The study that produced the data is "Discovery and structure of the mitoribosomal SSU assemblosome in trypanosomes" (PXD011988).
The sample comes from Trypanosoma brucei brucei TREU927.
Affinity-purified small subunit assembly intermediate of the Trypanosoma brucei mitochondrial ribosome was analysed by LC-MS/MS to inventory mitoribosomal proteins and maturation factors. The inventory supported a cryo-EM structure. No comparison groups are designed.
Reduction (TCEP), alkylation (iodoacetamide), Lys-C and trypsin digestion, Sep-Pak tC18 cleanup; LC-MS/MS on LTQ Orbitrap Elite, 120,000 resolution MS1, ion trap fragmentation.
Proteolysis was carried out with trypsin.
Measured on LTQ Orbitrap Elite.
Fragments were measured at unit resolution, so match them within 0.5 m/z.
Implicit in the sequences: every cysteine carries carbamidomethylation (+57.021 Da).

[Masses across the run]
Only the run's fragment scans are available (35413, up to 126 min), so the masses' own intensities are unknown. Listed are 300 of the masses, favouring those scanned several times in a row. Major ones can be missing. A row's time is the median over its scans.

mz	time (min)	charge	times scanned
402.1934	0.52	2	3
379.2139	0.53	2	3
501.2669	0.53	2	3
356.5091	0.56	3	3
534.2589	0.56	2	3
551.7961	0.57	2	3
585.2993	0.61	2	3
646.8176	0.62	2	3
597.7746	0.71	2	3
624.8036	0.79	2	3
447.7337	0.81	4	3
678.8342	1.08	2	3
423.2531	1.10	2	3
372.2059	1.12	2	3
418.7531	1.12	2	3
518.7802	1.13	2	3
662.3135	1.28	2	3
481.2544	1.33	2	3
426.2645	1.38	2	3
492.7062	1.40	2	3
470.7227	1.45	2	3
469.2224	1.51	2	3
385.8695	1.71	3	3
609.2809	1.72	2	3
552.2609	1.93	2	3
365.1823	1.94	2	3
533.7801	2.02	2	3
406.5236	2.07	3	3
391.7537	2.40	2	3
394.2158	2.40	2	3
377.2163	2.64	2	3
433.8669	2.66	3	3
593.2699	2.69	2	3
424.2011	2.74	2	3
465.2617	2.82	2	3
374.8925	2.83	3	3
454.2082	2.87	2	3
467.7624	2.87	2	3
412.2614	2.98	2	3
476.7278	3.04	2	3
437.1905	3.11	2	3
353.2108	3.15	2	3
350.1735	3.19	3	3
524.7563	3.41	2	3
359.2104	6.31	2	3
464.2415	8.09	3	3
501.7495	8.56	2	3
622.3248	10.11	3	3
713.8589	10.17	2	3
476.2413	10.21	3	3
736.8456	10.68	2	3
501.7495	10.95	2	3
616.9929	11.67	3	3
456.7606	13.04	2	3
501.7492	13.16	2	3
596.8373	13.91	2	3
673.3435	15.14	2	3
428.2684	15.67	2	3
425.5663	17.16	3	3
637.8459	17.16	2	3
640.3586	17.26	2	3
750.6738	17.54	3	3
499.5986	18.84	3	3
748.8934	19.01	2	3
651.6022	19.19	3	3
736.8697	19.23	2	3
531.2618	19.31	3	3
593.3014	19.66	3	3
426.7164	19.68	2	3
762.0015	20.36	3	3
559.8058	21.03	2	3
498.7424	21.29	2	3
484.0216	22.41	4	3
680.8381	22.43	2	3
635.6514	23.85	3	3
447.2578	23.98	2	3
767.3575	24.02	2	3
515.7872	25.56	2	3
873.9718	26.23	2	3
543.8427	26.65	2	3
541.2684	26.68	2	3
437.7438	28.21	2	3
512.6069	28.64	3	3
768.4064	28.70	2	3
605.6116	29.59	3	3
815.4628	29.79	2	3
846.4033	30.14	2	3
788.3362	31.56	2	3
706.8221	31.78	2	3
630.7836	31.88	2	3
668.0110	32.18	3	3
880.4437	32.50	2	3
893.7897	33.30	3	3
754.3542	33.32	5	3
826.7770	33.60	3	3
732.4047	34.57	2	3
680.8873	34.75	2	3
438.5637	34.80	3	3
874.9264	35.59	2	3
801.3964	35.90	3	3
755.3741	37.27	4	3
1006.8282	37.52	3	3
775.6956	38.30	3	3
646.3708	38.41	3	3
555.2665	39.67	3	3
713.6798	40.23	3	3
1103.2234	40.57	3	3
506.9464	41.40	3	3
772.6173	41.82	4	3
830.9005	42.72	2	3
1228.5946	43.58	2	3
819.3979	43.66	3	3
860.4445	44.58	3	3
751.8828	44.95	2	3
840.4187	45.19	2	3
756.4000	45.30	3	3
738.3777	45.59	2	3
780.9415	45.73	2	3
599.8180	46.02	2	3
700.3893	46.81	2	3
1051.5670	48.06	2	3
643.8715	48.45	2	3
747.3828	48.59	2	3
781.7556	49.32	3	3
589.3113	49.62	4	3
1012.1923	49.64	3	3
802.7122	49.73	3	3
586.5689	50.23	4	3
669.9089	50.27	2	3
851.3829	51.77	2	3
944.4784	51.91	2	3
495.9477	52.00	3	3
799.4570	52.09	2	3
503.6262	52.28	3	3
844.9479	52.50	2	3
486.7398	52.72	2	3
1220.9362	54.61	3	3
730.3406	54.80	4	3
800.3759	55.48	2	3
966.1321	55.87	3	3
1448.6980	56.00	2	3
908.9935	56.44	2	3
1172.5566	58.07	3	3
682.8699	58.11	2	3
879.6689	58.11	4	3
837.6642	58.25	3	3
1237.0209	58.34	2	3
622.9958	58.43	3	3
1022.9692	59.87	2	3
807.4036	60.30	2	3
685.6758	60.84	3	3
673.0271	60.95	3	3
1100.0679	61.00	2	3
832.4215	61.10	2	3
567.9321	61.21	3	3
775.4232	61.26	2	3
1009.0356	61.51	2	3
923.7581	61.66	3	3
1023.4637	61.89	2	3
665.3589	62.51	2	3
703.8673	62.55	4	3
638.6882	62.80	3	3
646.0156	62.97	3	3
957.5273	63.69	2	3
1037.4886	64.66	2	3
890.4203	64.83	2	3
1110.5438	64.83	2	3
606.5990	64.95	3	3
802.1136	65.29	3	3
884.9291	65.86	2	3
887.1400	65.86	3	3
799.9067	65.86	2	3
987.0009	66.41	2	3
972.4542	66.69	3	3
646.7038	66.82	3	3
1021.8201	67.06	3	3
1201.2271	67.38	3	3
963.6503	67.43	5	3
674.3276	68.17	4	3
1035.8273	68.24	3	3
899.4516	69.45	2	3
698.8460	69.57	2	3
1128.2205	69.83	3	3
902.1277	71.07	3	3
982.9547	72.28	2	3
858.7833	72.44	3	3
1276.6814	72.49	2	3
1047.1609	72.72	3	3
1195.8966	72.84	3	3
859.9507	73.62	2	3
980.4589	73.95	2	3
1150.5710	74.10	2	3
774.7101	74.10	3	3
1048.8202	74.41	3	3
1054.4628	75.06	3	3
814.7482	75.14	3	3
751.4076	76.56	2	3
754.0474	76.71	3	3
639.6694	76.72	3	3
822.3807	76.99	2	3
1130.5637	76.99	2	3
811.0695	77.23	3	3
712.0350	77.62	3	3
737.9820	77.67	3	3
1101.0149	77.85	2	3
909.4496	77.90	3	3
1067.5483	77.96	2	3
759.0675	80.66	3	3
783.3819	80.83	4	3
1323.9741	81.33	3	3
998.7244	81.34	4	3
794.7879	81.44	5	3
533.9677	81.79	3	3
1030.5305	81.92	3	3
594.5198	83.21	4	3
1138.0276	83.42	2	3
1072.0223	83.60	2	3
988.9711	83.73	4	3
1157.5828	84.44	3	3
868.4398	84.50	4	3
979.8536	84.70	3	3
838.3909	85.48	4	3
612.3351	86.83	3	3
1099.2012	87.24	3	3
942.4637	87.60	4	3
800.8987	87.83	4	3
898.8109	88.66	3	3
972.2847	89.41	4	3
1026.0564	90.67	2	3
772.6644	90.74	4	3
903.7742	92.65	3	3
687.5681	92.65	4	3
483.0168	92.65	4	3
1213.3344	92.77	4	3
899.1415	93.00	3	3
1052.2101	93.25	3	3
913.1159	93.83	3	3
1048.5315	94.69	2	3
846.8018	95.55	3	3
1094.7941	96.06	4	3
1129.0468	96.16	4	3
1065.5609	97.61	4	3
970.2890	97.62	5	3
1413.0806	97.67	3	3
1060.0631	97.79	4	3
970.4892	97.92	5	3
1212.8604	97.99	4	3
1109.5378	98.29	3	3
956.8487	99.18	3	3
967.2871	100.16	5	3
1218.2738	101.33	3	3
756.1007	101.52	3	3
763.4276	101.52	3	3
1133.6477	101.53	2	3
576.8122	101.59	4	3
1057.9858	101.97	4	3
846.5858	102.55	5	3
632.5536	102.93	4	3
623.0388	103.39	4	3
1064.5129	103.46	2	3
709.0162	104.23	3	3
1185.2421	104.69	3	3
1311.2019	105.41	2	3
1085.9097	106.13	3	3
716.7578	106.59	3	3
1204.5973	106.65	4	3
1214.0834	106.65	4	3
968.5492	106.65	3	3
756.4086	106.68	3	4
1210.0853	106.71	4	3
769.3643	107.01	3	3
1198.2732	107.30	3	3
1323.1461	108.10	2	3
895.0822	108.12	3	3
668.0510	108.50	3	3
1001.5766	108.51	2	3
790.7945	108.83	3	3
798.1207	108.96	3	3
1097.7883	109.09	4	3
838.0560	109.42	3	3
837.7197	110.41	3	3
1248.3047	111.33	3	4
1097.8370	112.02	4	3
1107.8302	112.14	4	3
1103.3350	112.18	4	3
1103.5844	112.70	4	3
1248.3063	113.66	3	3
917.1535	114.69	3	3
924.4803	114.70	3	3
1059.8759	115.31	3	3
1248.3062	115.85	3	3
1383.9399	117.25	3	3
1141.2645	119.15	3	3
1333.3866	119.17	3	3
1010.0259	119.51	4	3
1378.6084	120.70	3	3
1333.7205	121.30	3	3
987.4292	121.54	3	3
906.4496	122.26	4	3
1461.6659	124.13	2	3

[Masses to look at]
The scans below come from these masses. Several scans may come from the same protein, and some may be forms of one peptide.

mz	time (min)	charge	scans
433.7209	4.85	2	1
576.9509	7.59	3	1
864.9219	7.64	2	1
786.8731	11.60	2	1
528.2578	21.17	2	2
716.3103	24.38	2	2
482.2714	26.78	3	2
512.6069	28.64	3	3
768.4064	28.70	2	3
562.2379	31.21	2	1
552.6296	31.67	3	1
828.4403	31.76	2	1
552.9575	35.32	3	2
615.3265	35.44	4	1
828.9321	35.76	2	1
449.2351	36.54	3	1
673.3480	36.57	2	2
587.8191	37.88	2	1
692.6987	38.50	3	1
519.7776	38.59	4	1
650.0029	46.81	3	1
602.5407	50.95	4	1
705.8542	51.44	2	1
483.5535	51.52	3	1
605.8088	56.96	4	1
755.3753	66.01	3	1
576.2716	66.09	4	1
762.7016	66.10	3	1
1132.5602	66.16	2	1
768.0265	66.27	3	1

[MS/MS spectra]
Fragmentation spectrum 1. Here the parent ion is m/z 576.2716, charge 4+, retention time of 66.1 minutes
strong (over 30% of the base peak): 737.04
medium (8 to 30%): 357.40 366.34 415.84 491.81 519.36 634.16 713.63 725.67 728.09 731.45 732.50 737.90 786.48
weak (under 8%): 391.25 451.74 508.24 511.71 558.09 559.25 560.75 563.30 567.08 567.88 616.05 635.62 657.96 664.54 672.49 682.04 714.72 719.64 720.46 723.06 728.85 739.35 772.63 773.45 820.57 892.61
Top candidate: SGDGSIAEM[Oxidation]LQSLEVPDKPFK and a potassium ion in place of a proton (+37.956 Da), position not fixed by the fragments (tentative, 40%)
Protein: Uncharacterized protein (Tb07.28B13.550, Q57WG6), if the peptide is right
Annotated peaks: y6++ = 366.34; y3 = 391.25; y7++ = 415.84; b10++ = 508.24; y4 = 519.36; b13++ = 672.49; b14-H2O++ = 728.09; y6 = 731.45; y6 13C = 732.50; b14++ = 737.04; b15++ = 786.48

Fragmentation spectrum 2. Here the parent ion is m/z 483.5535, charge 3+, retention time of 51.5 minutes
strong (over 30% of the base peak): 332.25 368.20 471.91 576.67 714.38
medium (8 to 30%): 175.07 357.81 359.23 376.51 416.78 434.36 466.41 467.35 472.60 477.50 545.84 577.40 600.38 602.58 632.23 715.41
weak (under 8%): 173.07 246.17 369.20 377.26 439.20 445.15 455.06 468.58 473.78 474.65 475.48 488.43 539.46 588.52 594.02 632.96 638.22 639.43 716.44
Top candidate: GQWPLDPEELAR, carrying a calcium ion in place of two protons (+37.947 Da) at an undetermined site (good, 90%)
Protein: Uncharacterized protein (Tb07.28B13.550, Q57WG6)
Annotated peaks: y1 = 175.07; y2 = 246.17; y6++ = 357.81; y3 = 359.23; b6++ = 368.20; b7++ = 416.78; y7++ = 434.36; precursor-H2O+++ = 477.50; y4 = 488.43; y9++ = 539.46; b9++ = 545.84; y5-NH3 = 600.38; b10++ = 602.58; y10++ = 632.23; y6 = 714.38; y6 13C = 715.41

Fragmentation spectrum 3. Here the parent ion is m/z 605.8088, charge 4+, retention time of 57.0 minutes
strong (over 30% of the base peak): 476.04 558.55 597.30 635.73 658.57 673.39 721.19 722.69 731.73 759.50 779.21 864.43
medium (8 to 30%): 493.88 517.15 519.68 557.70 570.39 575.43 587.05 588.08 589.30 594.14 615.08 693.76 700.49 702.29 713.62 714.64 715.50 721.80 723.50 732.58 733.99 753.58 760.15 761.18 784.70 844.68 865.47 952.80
Top candidate: SGDGSIAEM[Oxidation]LQSLEVPDKPFKR (firm, 98%)
Protein: Uncharacterized protein (Tb07.28B13.550, Q57WG6)
Annotated peaks: y8++ = 493.88; b6 = 517.15; y9++ = 558.55; b7 or b12-H2O++ = 588.08; y10++ = 615.08; y16+++ = 635.73; y11++ = 658.57; y17+++ = 673.39; y18+++ = 702.29; y19+++ = 721.19; y12++ = 722.69; y20+++ = 759.50; y13++ = 779.21; b9 = 864.43; b9 13C = 865.47; y16++ = 952.80

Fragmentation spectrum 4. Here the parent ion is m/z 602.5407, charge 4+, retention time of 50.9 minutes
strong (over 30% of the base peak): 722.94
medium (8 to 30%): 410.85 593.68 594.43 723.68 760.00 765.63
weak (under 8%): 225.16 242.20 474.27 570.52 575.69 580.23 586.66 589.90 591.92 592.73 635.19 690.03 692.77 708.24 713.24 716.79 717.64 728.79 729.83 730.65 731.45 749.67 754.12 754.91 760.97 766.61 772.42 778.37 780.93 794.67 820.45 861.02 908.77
Top candidate: none found

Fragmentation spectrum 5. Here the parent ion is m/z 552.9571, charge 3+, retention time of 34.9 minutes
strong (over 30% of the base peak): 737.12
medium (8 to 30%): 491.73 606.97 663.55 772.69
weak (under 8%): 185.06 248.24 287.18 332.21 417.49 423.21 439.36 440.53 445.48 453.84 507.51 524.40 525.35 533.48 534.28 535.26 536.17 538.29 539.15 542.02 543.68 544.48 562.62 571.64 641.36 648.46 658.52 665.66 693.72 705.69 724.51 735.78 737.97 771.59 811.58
Top candidate: IAFIAQHVEN[Deamidated]GLDTK (good, 90%)
Protein: Uncharacterized protein (Tb07.28B13.550, Q57WG6)
Annotated peaks: b2 = 185.06; y2 = 248.24; b3 = 332.21; b4 = 445.48; y13+++ = 491.73; y11++ = 606.97; y12++ = 663.55; y13++ = 737.12; y14++ = 772.69

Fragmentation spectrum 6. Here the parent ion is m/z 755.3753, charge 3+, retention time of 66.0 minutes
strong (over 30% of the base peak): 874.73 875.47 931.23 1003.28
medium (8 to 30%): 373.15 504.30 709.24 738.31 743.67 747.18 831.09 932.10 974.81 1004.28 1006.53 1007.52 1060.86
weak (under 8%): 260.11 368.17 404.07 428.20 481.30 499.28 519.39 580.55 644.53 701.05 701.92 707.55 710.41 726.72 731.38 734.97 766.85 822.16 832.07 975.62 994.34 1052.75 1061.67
Relative to scan 3, this peptide measures about 156.10 Da lighter. Moved by the same mass, divided by the ion's charge: that scan's y11++ to 580.55 (y10++ here), y13++ to 701.05 (y12++ here), y16++ to 874.73 (y15++ here), y20+++ to 707.55 (y19+++ here).
Top candidate: SGDGSIAEM[Oxidation]LQSLEVPDKPFK (firm, 99%)
Protein: Uncharacterized protein (Tb07.28B13.550, Q57WG6)
Annotated peaks: b3 = 260.11; y3-H2O = 373.15; b5 = 404.07; b6-H2O = 499.28; y4 = 519.39; y10++ = 580.55; y12++ = 701.05; y19+++ = 707.55; b14-H2O++ or b14-NH3++ = 709.24; y6 = 731.38; y15++ = 874.73; y16++ = 931.23; y17++ = 974.81; y18++ = 1003.28; y19++ = 1060.86

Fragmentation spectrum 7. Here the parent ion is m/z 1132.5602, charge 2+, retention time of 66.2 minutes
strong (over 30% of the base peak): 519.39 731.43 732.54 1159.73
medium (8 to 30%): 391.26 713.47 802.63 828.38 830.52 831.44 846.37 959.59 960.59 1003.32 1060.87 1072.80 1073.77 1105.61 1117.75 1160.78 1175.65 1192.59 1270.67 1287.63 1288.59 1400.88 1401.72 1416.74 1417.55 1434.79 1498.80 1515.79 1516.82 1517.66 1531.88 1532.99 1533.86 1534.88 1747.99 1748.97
The same neutral mass as scan 6, in a different charge state and at about the same time. Recurring here: that scan's y4, y6, y18++ and y19++.
Top candidate: SGDGSIAEM[Oxidation]LQSLEVPDKPFK (firm, 99%)
Protein: Uncharacterized protein (Tb07.28B13.550, Q57WG6)
Annotated peaks: y3 = 391.26; y4 = 519.39; y6-H2O = 713.47; y6 = 731.43; y6 13C = 732.54; y7 = 830.52; y7 13C = 831.44; b9-H2O = 846.37; y8 = 959.59; y8 13C = 960.59; y18++ = 1003.32; y19++ = 1060.87; y9 = 1072.80; y9 13C = 1073.77; b11 = 1105.61; y10 = 1159.73; y10 13C = 1160.78; b12-NH3 = 1175.65; b12 = 1192.59; y11-NH3 = 1270.67; b13-H2O or y11 = 1287.63; y12 = 1400.88; y12 13C = 1401.72; b14-H2O = 1416.74; b14 = 1434.79; b15-H2O = 1515.79; b15-NH3 = 1516.82; b15-NH3 13C = 1517.66; b15 = 1533.86; b15 13C = 1534.88; y15 = 1747.99; y15 13C = 1748.97

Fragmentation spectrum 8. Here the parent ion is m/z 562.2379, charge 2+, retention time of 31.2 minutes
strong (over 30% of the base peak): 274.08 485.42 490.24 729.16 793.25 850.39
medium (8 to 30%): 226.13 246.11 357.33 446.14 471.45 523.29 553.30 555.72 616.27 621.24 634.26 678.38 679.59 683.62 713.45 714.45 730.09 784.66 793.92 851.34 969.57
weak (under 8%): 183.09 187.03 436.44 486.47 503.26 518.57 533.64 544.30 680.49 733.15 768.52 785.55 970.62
Top candidate: SWGDGMPSMR (firm, 99%)
Protein: Uncharacterized protein (Tb07.28B13.550, Q57WG6)
Annotated peaks: a2 = 246.11; b2 = 274.08; b4 = 446.14; y4 = 490.24; b5 = 503.26; y9++ = 518.57; precursor-H2O++ = 553.30; b6-H2O = 616.27; y5 = 621.24; b6 = 634.26; y6 = 678.38; y7 = 793.25; y8 = 850.39; y8 13C = 851.34

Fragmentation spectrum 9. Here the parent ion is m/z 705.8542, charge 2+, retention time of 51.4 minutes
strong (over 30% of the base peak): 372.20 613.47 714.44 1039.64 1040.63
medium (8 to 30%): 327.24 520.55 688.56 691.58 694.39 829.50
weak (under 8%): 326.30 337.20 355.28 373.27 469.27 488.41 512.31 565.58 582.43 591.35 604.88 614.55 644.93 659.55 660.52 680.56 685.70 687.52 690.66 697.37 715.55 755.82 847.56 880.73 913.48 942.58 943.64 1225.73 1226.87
Against scan 2, this peptide measures about 37.94 Da lighter. Recurring here: that scan's y4 and y6. Moved by the same mass, divided by the ion's charge: scan 2's y9++ to 520.55, y10++ to 613.47.
Top candidate: GQWPLDPEELAR (firm, 99%)
Protein: Uncharacterized protein (Tb07.28B13.550, Q57WG6)
Annotated peaks: b3-NH3 = 355.28; b3 = 372.20; b3 13C = 373.27; b4 = 469.27; y4 = 488.41; y9++ = 520.55; b5 = 582.43; y10++ = 613.47; y6 = 714.44; y6 13C = 715.55; y7 = 829.50; y8 = 942.58; y8 13C = 943.64; y9 = 1039.64; y9 13C = 1040.63; y10 = 1225.73; y10 13C = 1226.87

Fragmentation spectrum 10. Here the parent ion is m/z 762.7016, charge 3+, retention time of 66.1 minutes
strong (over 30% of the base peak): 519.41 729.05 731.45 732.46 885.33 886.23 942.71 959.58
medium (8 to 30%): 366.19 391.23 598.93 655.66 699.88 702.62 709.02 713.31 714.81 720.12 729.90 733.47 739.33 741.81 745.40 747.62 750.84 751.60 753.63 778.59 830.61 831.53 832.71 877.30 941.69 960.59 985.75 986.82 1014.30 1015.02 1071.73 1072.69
Compared with scan 7, this peptide measures about 21.98 Da heavier. Recurring here: that scan's y3, y4, y6, y7, y8 and y9. Moved by the same mass, divided by the ion's charge: that scan's y18++ to 1014.30, y19++ to 1071.73.
Top candidate: SGDGSIAEM[Oxidation]LQSLEVPDKPFK with a sodium ion in place of a proton (+21.982 Da) (unlocalised) (good, 90%)
Protein: Uncharacterized protein (Tb07.28B13.550, Q57WG6)
Annotated peaks: y3 = 391.23; y4 = 519.41; b12-H2O++ = 598.93; b14++ = 729.05; y6 = 731.45; y6 13C = 732.46; b8 = 739.33; b15++ = 778.59; y7 = 830.61; y7 13C = 831.53; y15++ = 885.33; y8 = 959.58; y8 13C = 960.59; y17++ = 985.75; y18++ = 1014.30; y19++ = 1071.73; y9 = 1072.69

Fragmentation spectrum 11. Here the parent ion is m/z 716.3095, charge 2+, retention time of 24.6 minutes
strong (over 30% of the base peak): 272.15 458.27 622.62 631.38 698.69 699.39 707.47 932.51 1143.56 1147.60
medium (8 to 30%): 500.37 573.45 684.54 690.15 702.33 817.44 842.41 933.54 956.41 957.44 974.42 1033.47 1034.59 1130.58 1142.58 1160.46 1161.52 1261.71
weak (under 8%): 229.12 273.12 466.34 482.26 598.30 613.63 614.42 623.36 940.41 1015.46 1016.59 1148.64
Top candidate: GLNNTDDEDWPR (firm, 99%)
Protein: Uncharacterized protein (Tb07.28B13.550, Q57WG6)
Annotated peaks: y2 = 272.15; y3 = 458.27; b5-H2O = 482.26; b5 = 500.37; y4 = 573.45; b6-NH3 = 598.30; y10++ = 631.38; y5 = 702.33; precursor-H2O++ = 707.47; y6 = 817.44; b8-NH3 = 842.41; y7 = 932.51; y7 13C = 933.54; b9-H2O = 956.41; b9 = 974.42; y8-H2O = 1015.46; y8-NH3 = 1016.59; y8 = 1033.47; y8 13C = 1034.59; y9-NH3 = 1130.58; b10-H2O = 1142.58; y9 = 1147.60; y9 13C = 1148.64; b10 = 1160.46; b10 13C = 1161.52; y10 = 1261.71

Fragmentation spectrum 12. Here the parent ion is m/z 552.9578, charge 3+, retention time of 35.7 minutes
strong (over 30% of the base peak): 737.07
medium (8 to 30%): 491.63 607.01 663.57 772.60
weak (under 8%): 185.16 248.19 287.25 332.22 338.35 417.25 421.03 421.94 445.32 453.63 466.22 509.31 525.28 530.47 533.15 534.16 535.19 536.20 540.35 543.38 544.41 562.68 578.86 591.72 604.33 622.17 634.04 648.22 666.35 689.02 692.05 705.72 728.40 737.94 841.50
The same precursor as scan 5. Shared peaks include that scan's b2, b3, y2, y11++, y12++, y13++, y13+++ and y14++.
Top candidate: IAFIAQHVEN[Deamidated]GLDTK (good, 95%)
Protein: Uncharacterized protein (Tb07.28B13.550, Q57WG6)
Annotated peaks: b2 = 185.16; y2 = 248.19; b3 = 332.22; y13+++ = 491.63; y5 = 533.15; y11++ = 607.01; y12++ = 663.57; y13++ = 737.07; y14++ = 772.60

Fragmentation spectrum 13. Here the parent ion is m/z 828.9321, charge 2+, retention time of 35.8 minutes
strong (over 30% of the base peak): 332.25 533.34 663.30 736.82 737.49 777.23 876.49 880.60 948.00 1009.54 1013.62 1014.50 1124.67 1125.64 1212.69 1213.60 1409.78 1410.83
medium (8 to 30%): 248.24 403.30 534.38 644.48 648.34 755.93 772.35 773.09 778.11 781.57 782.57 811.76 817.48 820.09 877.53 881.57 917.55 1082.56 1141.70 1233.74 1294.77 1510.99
Same neutral mass as scan 5, in a different charge state. Recurring here: scan 5's b3, y2, y12++, y13++ and y14++.
Top candidate: IAFIAQHVEN[Deamidated]GLDTK (firm, 98%)
Protein: Uncharacterized protein (Tb07.28B13.550, Q57WG6)
Annotated peaks: y2 = 248.24; b3 = 332.25; y5 = 533.34; y5 13C = 534.38; b6 = 644.48; y6 = 648.34; y12++ = 663.30; y13++ = 736.82; b14++ = 755.93; y14++ = 772.35; y7 = 777.23; y7 13C = 778.11; b7 = 781.57; precursor-H2O++ = 820.09; y8 = 876.49; y8 13C = 877.53; b8 = 880.60; b8 13C = 881.57; b9 = 1009.54; y9 = 1013.62; y9 13C = 1014.50; b10 = 1124.67; b10 13C = 1125.64; y10 = 1141.70; y11 = 1212.69; y11 13C = 1213.60; b12 = 1294.77; b13 = 1409.78; b13 13C = 1410.83; b14 = 1510.99

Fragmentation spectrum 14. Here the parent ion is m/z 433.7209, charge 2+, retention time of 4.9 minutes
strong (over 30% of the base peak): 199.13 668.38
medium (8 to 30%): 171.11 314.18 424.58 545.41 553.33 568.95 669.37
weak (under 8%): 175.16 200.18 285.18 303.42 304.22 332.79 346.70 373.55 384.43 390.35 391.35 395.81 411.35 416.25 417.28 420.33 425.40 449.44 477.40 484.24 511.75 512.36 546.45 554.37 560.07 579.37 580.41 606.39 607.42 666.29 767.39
Top candidate: VVDYSQR (firm, 99%)
Protein: Uncharacterized protein (Tb07.28B13.550, Q57WG6)
Annotated peaks: a2 = 171.11; y1 = 175.16; b2 = 199.13; y2-H2O = 285.18; y2 = 303.42; b3 = 314.18; y3 = 390.35; y3 13C = 391.35; precursor-H2O++ = 424.58; b4 = 477.40; y4 = 553.33; y4 13C = 554.37; y5 = 668.38; y5 13C = 669.37; y6 = 767.39

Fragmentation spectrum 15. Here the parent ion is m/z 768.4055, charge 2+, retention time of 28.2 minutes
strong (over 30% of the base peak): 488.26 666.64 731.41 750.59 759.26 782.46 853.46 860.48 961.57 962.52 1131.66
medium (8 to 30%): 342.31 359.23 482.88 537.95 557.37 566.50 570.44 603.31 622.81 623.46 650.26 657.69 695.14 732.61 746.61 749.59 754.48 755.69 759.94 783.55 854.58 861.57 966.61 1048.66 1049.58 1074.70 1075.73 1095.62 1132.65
Top candidate: FGSLGLTEKDEALR (firm, 99%)
Protein: Uncharacterized protein (Tb07.28B13.550, Q57WG6)
Annotated peaks: y3-NH3 = 342.31; y3 = 359.23; y4 = 488.26; y9++ = 537.95; b6-H2O = 557.37; y10++ = 566.50; y5 = 603.31; y11++ = 622.81; y12++ = 666.64; y13++ = 695.14; y6 = 731.41; precursor-H2O++ = 759.26; y7 = 860.48; y7 13C = 861.57; y8 = 961.57; y8 13C = 962.52; b10 = 1048.66; y9 = 1074.70; y9 13C = 1075.73; y10 = 1131.66; y10 13C = 1132.65

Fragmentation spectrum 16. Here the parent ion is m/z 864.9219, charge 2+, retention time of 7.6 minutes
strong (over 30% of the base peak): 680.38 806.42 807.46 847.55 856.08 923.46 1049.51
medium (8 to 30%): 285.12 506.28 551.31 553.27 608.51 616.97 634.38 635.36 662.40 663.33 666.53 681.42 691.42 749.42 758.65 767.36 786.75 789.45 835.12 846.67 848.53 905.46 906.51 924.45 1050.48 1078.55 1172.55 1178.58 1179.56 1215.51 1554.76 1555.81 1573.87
Top candidate: VNAIVHGDQDEYGRR (firm, 99%)
Protein: Uncharacterized protein (Tb07.28B13.550, Q57WG6)
Annotated peaks: b3 = 285.12; y4 = 551.31; y10++ = 616.97; b6 = 634.38; b6 13C = 635.36; y5-H2O = 662.40; y11++ = 666.53; y5 = 680.38; y5 13C = 681.42; b7 = 691.42; y13-H2O++ = 749.42; y13++ = 758.65; b8-NH3 = 789.45; b8 = 806.42; b8 13C = 807.46; precursor-H2O++ = 856.08; y7-H2O = 905.46; y7 = 923.46; y7 13C = 924.45; b10 = 1049.51; b10 13C = 1050.48; y9-NH3 = 1078.55; b11 = 1178.58; b11 13C = 1179.56; y10-NH3 = 1215.51; b14 = 1554.76; b14 13C = 1555.81

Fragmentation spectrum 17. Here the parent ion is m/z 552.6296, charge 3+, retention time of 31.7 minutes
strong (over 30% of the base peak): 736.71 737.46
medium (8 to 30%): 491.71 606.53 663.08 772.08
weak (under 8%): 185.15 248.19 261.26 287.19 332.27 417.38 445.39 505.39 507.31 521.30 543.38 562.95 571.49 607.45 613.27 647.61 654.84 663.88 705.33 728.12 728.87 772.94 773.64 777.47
Relative to scan 5, this peptide measures about 0.98 Da lighter. Recurring here: that scan's b2, b3, y2, y11++, y12++, y13++ and y13+++.
Top candidate: IAFIAQHVENGLDTK (good, 90%)
Protein: Uncharacterized protein (Tb07.28B13.550, Q57WG6)
Annotated peaks: b2 = 185.15; y2 = 248.19; b3 = 332.27; y13+++ = 491.71; b9++ = 505.39; y11++ = 606.53; y12++ = 663.08; y13++ = 736.71; y14++ = 772.08

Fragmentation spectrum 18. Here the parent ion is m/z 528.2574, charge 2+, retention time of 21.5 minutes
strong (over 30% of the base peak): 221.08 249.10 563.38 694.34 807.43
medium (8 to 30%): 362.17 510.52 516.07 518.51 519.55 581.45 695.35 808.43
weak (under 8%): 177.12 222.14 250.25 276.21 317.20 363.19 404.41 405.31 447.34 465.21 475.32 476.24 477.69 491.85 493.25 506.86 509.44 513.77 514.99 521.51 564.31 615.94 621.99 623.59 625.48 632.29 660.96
Top candidate: TFLMSAEEK (firm, 99%)
Protein: Uncharacterized protein (Tb07.28B13.550, Q57WG6)
Annotated peaks: a2 = 221.08; b2 = 249.10; y2 = 276.21; b3 = 362.17; b3 13C = 363.19; y7++ = 404.41; b4-H2O = 475.32; b4 = 493.25; precursor-H2O++ = 519.55; y5 = 563.38; y5 13C = 564.31; y6 = 694.34; y6 13C = 695.35; y7 = 807.43; y7 13C = 808.43

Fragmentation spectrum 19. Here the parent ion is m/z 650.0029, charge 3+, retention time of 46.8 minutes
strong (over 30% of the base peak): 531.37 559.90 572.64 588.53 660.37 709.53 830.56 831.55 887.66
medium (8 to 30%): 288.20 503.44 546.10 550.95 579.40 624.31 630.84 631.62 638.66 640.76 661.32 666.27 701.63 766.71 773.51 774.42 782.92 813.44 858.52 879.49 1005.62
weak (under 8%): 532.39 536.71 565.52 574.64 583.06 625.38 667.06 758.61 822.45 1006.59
Top candidate: MRPYASLGEIGLENELR (firm, 99%)
Protein: Uncharacterized protein (Tb07.28B13.550, Q57WG6)
Annotated peaks: b2 or y2 = 288.20; b9++ = 503.44; y4 = 531.37; y4 13C = 532.39; y9++ = 536.71; b10-H2O++ = 550.95; b10++ = 559.90; y10++ = 565.52; b11-H2O++ = 579.40; b11++ = 588.53; y5 = 660.37; y5 13C = 661.32; b13++ = 709.53; b14++ = 766.71; y6 = 773.51; y6 13C = 774.42; y7-NH3 = 813.44; y7 = 830.56; y7 13C = 831.55; b8-H2O = 858.52; b16++ = 887.66; b9 = 1005.62; b9 13C = 1006.59

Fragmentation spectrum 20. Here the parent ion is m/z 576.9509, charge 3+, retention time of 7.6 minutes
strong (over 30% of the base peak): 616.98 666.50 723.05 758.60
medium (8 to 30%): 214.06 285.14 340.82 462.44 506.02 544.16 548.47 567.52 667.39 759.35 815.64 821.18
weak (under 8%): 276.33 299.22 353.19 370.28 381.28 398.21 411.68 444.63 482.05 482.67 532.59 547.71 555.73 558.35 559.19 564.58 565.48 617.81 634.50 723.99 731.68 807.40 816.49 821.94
Same neutral mass as scan 16, at another charge and at about the same time. The peaks in common include scan 16's b3, b6, y10++, y11++ and y13++.
Top candidate: VNAIVHGDQDEYGRR (firm, 99%)
Protein: Uncharacterized protein (Tb07.28B13.550, Q57WG6)
Annotated peaks: b2 = 214.06; y4++ = 276.33; b3 = 285.14; y5++ = 340.82; b4-NH3 = 381.28; y7++ = 462.44; y13+++ = 506.02; y14+++ = 544.16; y9++ = 548.47; y10++ = 616.98; b6 = 634.50; y11++ = 666.50; y12++ = 723.05; y13++ = 758.60; y14++ = 815.64

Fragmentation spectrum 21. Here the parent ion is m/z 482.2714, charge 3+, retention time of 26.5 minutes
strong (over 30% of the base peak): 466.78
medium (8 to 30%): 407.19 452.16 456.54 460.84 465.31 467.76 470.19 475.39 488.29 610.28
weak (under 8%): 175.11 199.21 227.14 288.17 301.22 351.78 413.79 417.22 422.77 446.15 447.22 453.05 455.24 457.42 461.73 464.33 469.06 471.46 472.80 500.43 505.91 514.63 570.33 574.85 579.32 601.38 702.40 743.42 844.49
Top candidate: AAKEETLTLAELR (firm, 99%)
Protein: Uncharacterized protein (Tb07.28B13.550, Q57WG6)
Annotated peaks: y1 = 175.11; y2 = 288.17; y6++ = 351.78; y3 = 417.22; b8++ = 422.77; y4-H2O or b9-H2O++ = 470.19; y4 = 488.29; b10-H2O++ = 505.91; b11-H2O++ = 570.33; y5 = 601.38; y6 = 702.40; b7 = 743.42; b8 = 844.49

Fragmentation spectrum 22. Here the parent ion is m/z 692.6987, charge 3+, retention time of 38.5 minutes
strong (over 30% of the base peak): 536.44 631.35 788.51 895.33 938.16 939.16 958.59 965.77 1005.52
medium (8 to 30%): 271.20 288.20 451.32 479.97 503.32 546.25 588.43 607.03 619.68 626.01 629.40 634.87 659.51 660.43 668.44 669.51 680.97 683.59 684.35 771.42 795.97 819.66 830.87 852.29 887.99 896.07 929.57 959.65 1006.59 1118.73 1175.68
Against scan 19, the neutral mass is about 128.09 Da heavier. Recurring here: scan 19's b9, b9++ and b11++. Shifted by that mass, divided by the ion's charge: scan 19's b14++ to 830.87 (b15++ here), y4 to 659.51 (y5 here), y5 to 788.51 (y6 here), y7 to 958.59 (y8 here), y10++ to 629.40 (y11++ here).
Top candidate: MRPYASLGEIGLENELRK (firm, 99%)
Protein: Uncharacterized protein (Tb07.28B13.550, Q57WG6)
Annotated peaks: b2-NH3 = 271.20; b2 = 288.20; y7++ = 451.32; y8++ = 479.97; b9++ = 503.32; y9++ = 536.44; b11++ = 588.43; y11++ = 629.40; y5 = 659.51; y6-NH3 = 771.42; y6 = 788.51; b15++ = 830.87; y16++ = 895.33; y8 = 958.59; y8 13C = 959.65; b17++ = 965.77; b9 = 1005.52; b9 13C = 1006.59; b10 = 1118.73; b11 = 1175.68

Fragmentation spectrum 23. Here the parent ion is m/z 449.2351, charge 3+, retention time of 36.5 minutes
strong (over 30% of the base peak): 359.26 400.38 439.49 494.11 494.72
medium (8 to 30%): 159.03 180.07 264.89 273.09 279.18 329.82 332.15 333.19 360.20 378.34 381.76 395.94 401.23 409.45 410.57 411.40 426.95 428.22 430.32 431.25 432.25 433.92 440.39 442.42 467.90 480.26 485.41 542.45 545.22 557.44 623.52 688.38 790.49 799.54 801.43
Top candidate: KPDAFELWPSR (firm, 98%)
Protein: Uncharacterized protein (Tb07.28B13.550, Q57WG6)
Annotated peaks: imm W = 159.03; y5++ = 329.82; y3 = 359.26; y3 13C = 360.20; y7++ = 467.90; b8-H2O++ = 485.41; b8++ = 494.11; y4 = 545.22; b6 = 688.38; b7 = 801.43

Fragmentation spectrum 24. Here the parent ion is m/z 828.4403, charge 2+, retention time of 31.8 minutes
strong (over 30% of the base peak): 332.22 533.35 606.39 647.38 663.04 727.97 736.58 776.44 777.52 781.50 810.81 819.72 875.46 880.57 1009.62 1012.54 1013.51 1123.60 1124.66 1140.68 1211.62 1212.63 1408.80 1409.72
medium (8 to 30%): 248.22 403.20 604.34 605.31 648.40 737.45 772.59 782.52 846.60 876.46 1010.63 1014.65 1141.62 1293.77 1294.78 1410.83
The same neutral mass as scan 17, at another charge and at about the same time. The peaks in common include scan 17's b3, y2, y11++, y12++ and y13++.
Top candidate: IAFIAQHVENGLDTK (firm, 99%)
Protein: Uncharacterized protein (Tb07.28B13.550, Q57WG6)
Annotated peaks: y2 = 248.22; b3 = 332.22; y5 = 533.35; y11++ = 606.39; y6 = 647.38; y12++ = 663.04; y13++ = 736.58; y7 = 776.44; y7 13C = 777.52; b7 = 781.50; b7 13C = 782.52; precursor-H2O++ = 819.72; y8 = 875.46; y8 13C = 876.46; b8 = 880.57; b9 = 1009.62; b9 13C = 1010.63; y9 = 1012.54; y9 13C = 1013.51; b10 = 1123.60; y10 = 1140.68; y10 13C = 1141.62; y11 = 1211.62; y11 13C = 1212.63; b12 = 1293.77; b13 = 1408.80; b13 13C = 1409.72

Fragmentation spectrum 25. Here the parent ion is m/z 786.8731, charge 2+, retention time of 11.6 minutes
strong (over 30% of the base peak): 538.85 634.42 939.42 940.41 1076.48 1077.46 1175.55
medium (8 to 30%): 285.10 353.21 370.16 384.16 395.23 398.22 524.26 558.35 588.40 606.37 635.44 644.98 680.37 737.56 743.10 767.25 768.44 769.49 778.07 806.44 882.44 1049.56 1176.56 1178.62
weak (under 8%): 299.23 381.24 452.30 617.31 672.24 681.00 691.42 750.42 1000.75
Compared with scan 16, this peptide measures about 156.10 Da lighter. Shared peaks include that scan's b3, b6, b7, b8, b10 and b11. Shifted by that mass, divided by the ion's charge: that scan's y4 to 395.23 (y3 here), y5 to 524.26 (y4 here), y7 to 767.25 (y6 here), y10++ to 538.85 (y9++ here), y11++ to 588.40 (y10++ here).
Top candidate: VNAIVHGDQDEYGR (firm, 99%)
Protein: Uncharacterized protein (Tb07.28B13.550, Q57WG6)
Annotated peaks: b3 = 285.10; b4-NH3 = 381.24; y3 = 395.23; b4 = 398.22; y4 = 524.26; y9++ = 538.85; y10++ = 588.40; a6 = 606.37; b6-NH3 = 617.31; b6 = 634.42; b6 13C = 635.44; y11++ = 644.98; y12++ = 680.37; b7 = 691.42; y13++ = 737.56; y6-NH3 = 750.42; y6 = 767.25; precursor-H2O++ = 778.07; b8 = 806.44; y7 = 882.44; y8 = 939.42; y8 13C = 940.41; b10 = 1049.56; y9 = 1076.48; y9 13C = 1077.46; y10 = 1175.55; y10 13C = 1176.56; b11 = 1178.62

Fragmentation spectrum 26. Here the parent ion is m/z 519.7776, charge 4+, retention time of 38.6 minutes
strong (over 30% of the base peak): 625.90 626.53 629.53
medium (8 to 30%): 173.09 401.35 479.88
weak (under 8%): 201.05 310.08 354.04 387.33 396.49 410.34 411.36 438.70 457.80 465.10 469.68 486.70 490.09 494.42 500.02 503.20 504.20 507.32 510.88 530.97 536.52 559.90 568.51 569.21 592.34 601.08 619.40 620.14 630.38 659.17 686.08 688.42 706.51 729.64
The same neutral mass as scan 22, in a different charge state and at about the same time. The peaks in common include scan 22's b9++, y8++, y9++ and y11++.
Top candidate: MRPYASLGEIGLENELRK (good, 90%)
Protein: Uncharacterized protein (Tb07.28B13.550, Q57WG6)
Annotated peaks: b7-H2O++ or y10+++ = 401.35; b7++ = 410.34; y8++ = 479.88; b9++ = 503.20; y9++ = 536.52; y11++ = 629.53; y12++ = 686.08; b6-H2O = 688.42; b6 = 706.51; y13++ = 729.64

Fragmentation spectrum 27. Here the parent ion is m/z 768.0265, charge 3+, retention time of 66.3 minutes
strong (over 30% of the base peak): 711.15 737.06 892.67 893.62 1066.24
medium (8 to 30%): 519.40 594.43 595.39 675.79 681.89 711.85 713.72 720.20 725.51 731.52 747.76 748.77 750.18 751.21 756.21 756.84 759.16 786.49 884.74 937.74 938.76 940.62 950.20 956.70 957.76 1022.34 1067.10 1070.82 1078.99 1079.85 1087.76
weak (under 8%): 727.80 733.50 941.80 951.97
Top candidate: SGDGSIAEM[Oxidation]LQSLEVPDKPFK, carrying a potassium ion in place of a proton (+37.956 Da) at an undetermined site (tentative, 40%)
Protein: Uncharacterized protein (Tb07.28B13.550, Q57WG6), if the peptide is right
Annotated peaks: y4 = 519.40; y18+++ = 681.89; y19+++ = 720.20; b14-H2O++ = 727.80; y6 = 731.52; b14++ = 737.06; b15++ = 786.49; b17++ = 892.67; y15++ = 893.62; y16++ = 950.20; b18++ = 956.70; y18++ = 1022.34; y19++ = 1079.85

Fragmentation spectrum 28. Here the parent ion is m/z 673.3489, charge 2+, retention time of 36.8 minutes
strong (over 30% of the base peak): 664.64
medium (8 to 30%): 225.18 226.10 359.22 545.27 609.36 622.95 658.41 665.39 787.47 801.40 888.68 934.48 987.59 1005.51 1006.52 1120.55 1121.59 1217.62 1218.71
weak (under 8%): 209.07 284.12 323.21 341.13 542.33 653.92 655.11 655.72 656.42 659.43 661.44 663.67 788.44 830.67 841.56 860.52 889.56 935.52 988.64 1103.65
Same neutral mass as scan 23, at another charge and at about the same time. Recurring here: scan 23's b7, y3 and y4.
Top candidate: KPDAFELWPSR (firm, 99%)
Protein: Uncharacterized protein (Tb07.28B13.550, Q57WG6)
Annotated peaks: b2-NH3 = 209.07; b3-H2O = 323.21; y3 = 359.22; b5-NH3 = 542.33; y4 = 545.27; y10++ = 609.36; y5 = 658.41; y5 13C = 659.43; precursor-H2O++ = 664.64; y6 = 787.47; y6 13C = 788.44; b7 = 801.40; y7 = 934.48; y7 13C = 935.52; b8 = 987.59; b8 13C = 988.64; y8 = 1005.51; y8 13C = 1006.52; y9-NH3 = 1103.65; y9 = 1120.55; y9 13C = 1121.59; y10 = 1217.62; y10 13C = 1218.71

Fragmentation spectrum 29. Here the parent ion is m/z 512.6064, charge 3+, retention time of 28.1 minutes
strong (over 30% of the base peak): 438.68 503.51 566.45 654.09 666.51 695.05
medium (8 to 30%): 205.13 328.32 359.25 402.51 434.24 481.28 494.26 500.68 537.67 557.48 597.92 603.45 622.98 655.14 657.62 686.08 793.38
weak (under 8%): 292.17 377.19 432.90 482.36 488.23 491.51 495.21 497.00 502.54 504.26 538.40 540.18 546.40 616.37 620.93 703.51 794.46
Same neutral mass as scan 15, at another charge and at about the same time. The peaks in common include scan 15's y3, y4, y5, y9++, y10++, y11++, y12++ and y13++.
Top candidate: FGSLGLTEKDEALR (firm, 99%)
Protein: Uncharacterized protein (Tb07.28B13.550, Q57WG6)
Annotated peaks: b2 = 205.13; b3 = 292.17; y3 = 359.25; a4 = 377.19; a5 = 434.24; y8++ = 481.28; y4 = 488.23; y9++ = 537.67; y10-H2O++ or b6-H2O = 557.48; y10++ = 566.45; y5 = 603.45; y11++ = 622.98; y12++ = 666.51; y13-H2O++ = 686.08; y13++ = 695.05

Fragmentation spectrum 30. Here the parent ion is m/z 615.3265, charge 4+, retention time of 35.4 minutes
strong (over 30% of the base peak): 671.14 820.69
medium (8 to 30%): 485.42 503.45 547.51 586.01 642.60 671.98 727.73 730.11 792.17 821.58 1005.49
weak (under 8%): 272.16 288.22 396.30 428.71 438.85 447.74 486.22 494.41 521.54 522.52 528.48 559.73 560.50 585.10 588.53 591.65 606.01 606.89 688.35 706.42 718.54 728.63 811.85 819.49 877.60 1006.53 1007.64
Compared with scan 26, the neutral mass is about 382.20 Da heavier. Recurring here: that scan's b6 and b9++. Shifted by that mass, divided by the ion's charge: scan 26's y8++ to 671.14 (y11++ here), y9++ to 727.73 (y12++ here), y11++ to 820.69 (y14++ here).
Top candidate: MRPYASLGEIGLENELRKEPR (firm, 99%)
Protein: Uncharacterized protein (Tb07.28B13.550, Q57WG6)
Annotated peaks: y2 = 272.16; b2 = 288.22; b8++ = 438.85; y12+++ = 485.42; b9++ = 503.45; y8++ = 521.54; y14+++ = 547.51; b10++ = 559.73; y9++ = 586.01; b11++ = 588.53; y10++ = 642.60; y11++ = 671.14; b6-H2O = 688.35; b6 = 706.42; y12++ = 727.73; b19+++ = 730.11; y13++ = 792.17; b7 = 819.49; y14++ = 820.69; b9 = 1005.49; b9 13C = 1006.53

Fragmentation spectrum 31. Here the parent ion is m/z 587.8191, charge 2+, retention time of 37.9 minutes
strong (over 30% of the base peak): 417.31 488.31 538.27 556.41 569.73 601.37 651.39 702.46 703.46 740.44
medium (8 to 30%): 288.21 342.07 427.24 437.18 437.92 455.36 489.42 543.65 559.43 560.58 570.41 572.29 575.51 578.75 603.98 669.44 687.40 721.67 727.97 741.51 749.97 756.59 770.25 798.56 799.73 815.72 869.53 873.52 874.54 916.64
Against scan 21, this peptide measures about 270.17 Da lighter. Shared peaks include that scan's y2, y3, y4, y5 and y6.
Top candidate: EETLTLAELR (firm, 99%)
Protein: Uncharacterized protein (Tb07.28B13.550, Q57WG6)
Annotated peaks: y2 = 288.21; b3-H2O = 342.07; y3 = 417.31; y4 = 488.31; y4 13C = 489.42; precursor-H2O++ = 578.75; y5 = 601.37; b6-H2O = 669.44; b6 = 687.40; y6 = 702.46; y6 13C = 703.46; b7-H2O = 740.44; b7-H2O 13C = 741.51; b8-H2O = 869.53; y8 = 916.64

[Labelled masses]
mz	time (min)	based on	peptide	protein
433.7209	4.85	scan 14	VVDYSQR	Tb07.28B13.550
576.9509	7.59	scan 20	VNAIVHGDQDEYGRR	Tb07.28B13.550
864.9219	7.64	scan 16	VNAIVHGDQDEYGRR	Tb07.28B13.550
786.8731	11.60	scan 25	VNAIVHGDQDEYGR	Tb07.28B13.550
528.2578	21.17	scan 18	TFLMSAEEK	Tb07.28B13.550
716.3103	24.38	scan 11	GLNNTDDEDWPR	Tb07.28B13.550
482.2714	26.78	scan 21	AAKEETLTLAELR	Tb07.28B13.550
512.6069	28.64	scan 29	FGSLGLTEKDEALR	Tb07.28B13.550
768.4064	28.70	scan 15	FGSLGLTEKDEALR	Tb07.28B13.550
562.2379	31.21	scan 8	SWGDGMPSMR	Tb07.28B13.550
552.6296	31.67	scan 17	IAFIAQHVENGLDTK	Tb07.28B13.550
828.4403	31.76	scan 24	IAFIAQHVENGLDTK	Tb07.28B13.550
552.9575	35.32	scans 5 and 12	IAFIAQHVEN[Deamidated]GLDTK	Tb07.28B13.550
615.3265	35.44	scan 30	MRPYASLGEIGLENELRKEPR	Tb07.28B13.550
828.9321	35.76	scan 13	IAFIAQHVEN[Deamidated]GLDTK	Tb07.28B13.550
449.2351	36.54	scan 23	KPDAFELWPSR	Tb07.28B13.550
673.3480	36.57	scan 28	KPDAFELWPSR	Tb07.28B13.550
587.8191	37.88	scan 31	EETLTLAELR	Tb07.28B13.550
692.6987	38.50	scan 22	MRPYASLGEIGLENELRK	Tb07.28B13.550
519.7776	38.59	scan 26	MRPYASLGEIGLENELRK	Tb07.28B13.550
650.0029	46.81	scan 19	MRPYASLGEIGLENELR	Tb07.28B13.550
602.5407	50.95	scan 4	unknown	-
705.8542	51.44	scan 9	GQWPLDPEELAR	Tb07.28B13.550
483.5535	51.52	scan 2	GQWPLDPEELAR with a calcium ion in place of two protons (+37.947 Da); the site is not settled	Tb07.28B13.550
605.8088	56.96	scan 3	SGDGSIAEM[Oxidation]LQSLEVPDKPFKR	Tb07.28B13.550
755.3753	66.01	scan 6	SGDGSIAEM[Oxidation]LQSLEVPDKPFK	Tb07.28B13.550
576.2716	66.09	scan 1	SGDGSIAEM[Oxidation]LQSLEVPDKPFK + a potassium ion in place of a proton (+37.956 Da) (site open) (only a guess)	Tb07.28B13.550, if the peptide is right
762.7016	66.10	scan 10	SGDGSIAEM[Oxidation]LQSLEVPDKPFK, carrying a sodium ion in place of a proton (+21.982 Da) at an undetermined site	Tb07.28B13.550
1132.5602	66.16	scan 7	SGDGSIAEM[Oxidation]LQSLEVPDKPFK	Tb07.28B13.550
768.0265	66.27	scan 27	SGDGSIAEM[Oxidation]LQSLEVPDKPFK plus a potassium ion in place of a proton (+37.956 Da), site not determined (only a guess)	Tb07.28B13.550, if the peptide is right

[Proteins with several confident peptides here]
- Scans 2, 3, 5, 6, 7, 8, 9, 10, 11, 12, 13, 14, 15, 16, 17, 18, 19, 20, 21, 22, 23, 24, 25, 26, 28, 29, 30 and 31: 17 peptides of Uncharacterized protein (Tb07.28B13.550, Q57WG6). These scans cover residues 217-230, 256-268, 298-342, 355-363, 373-394, 404-418, 430-450, 455-466 and 470-479 of its 482 residues. Scans 1 and 27 may belong here too.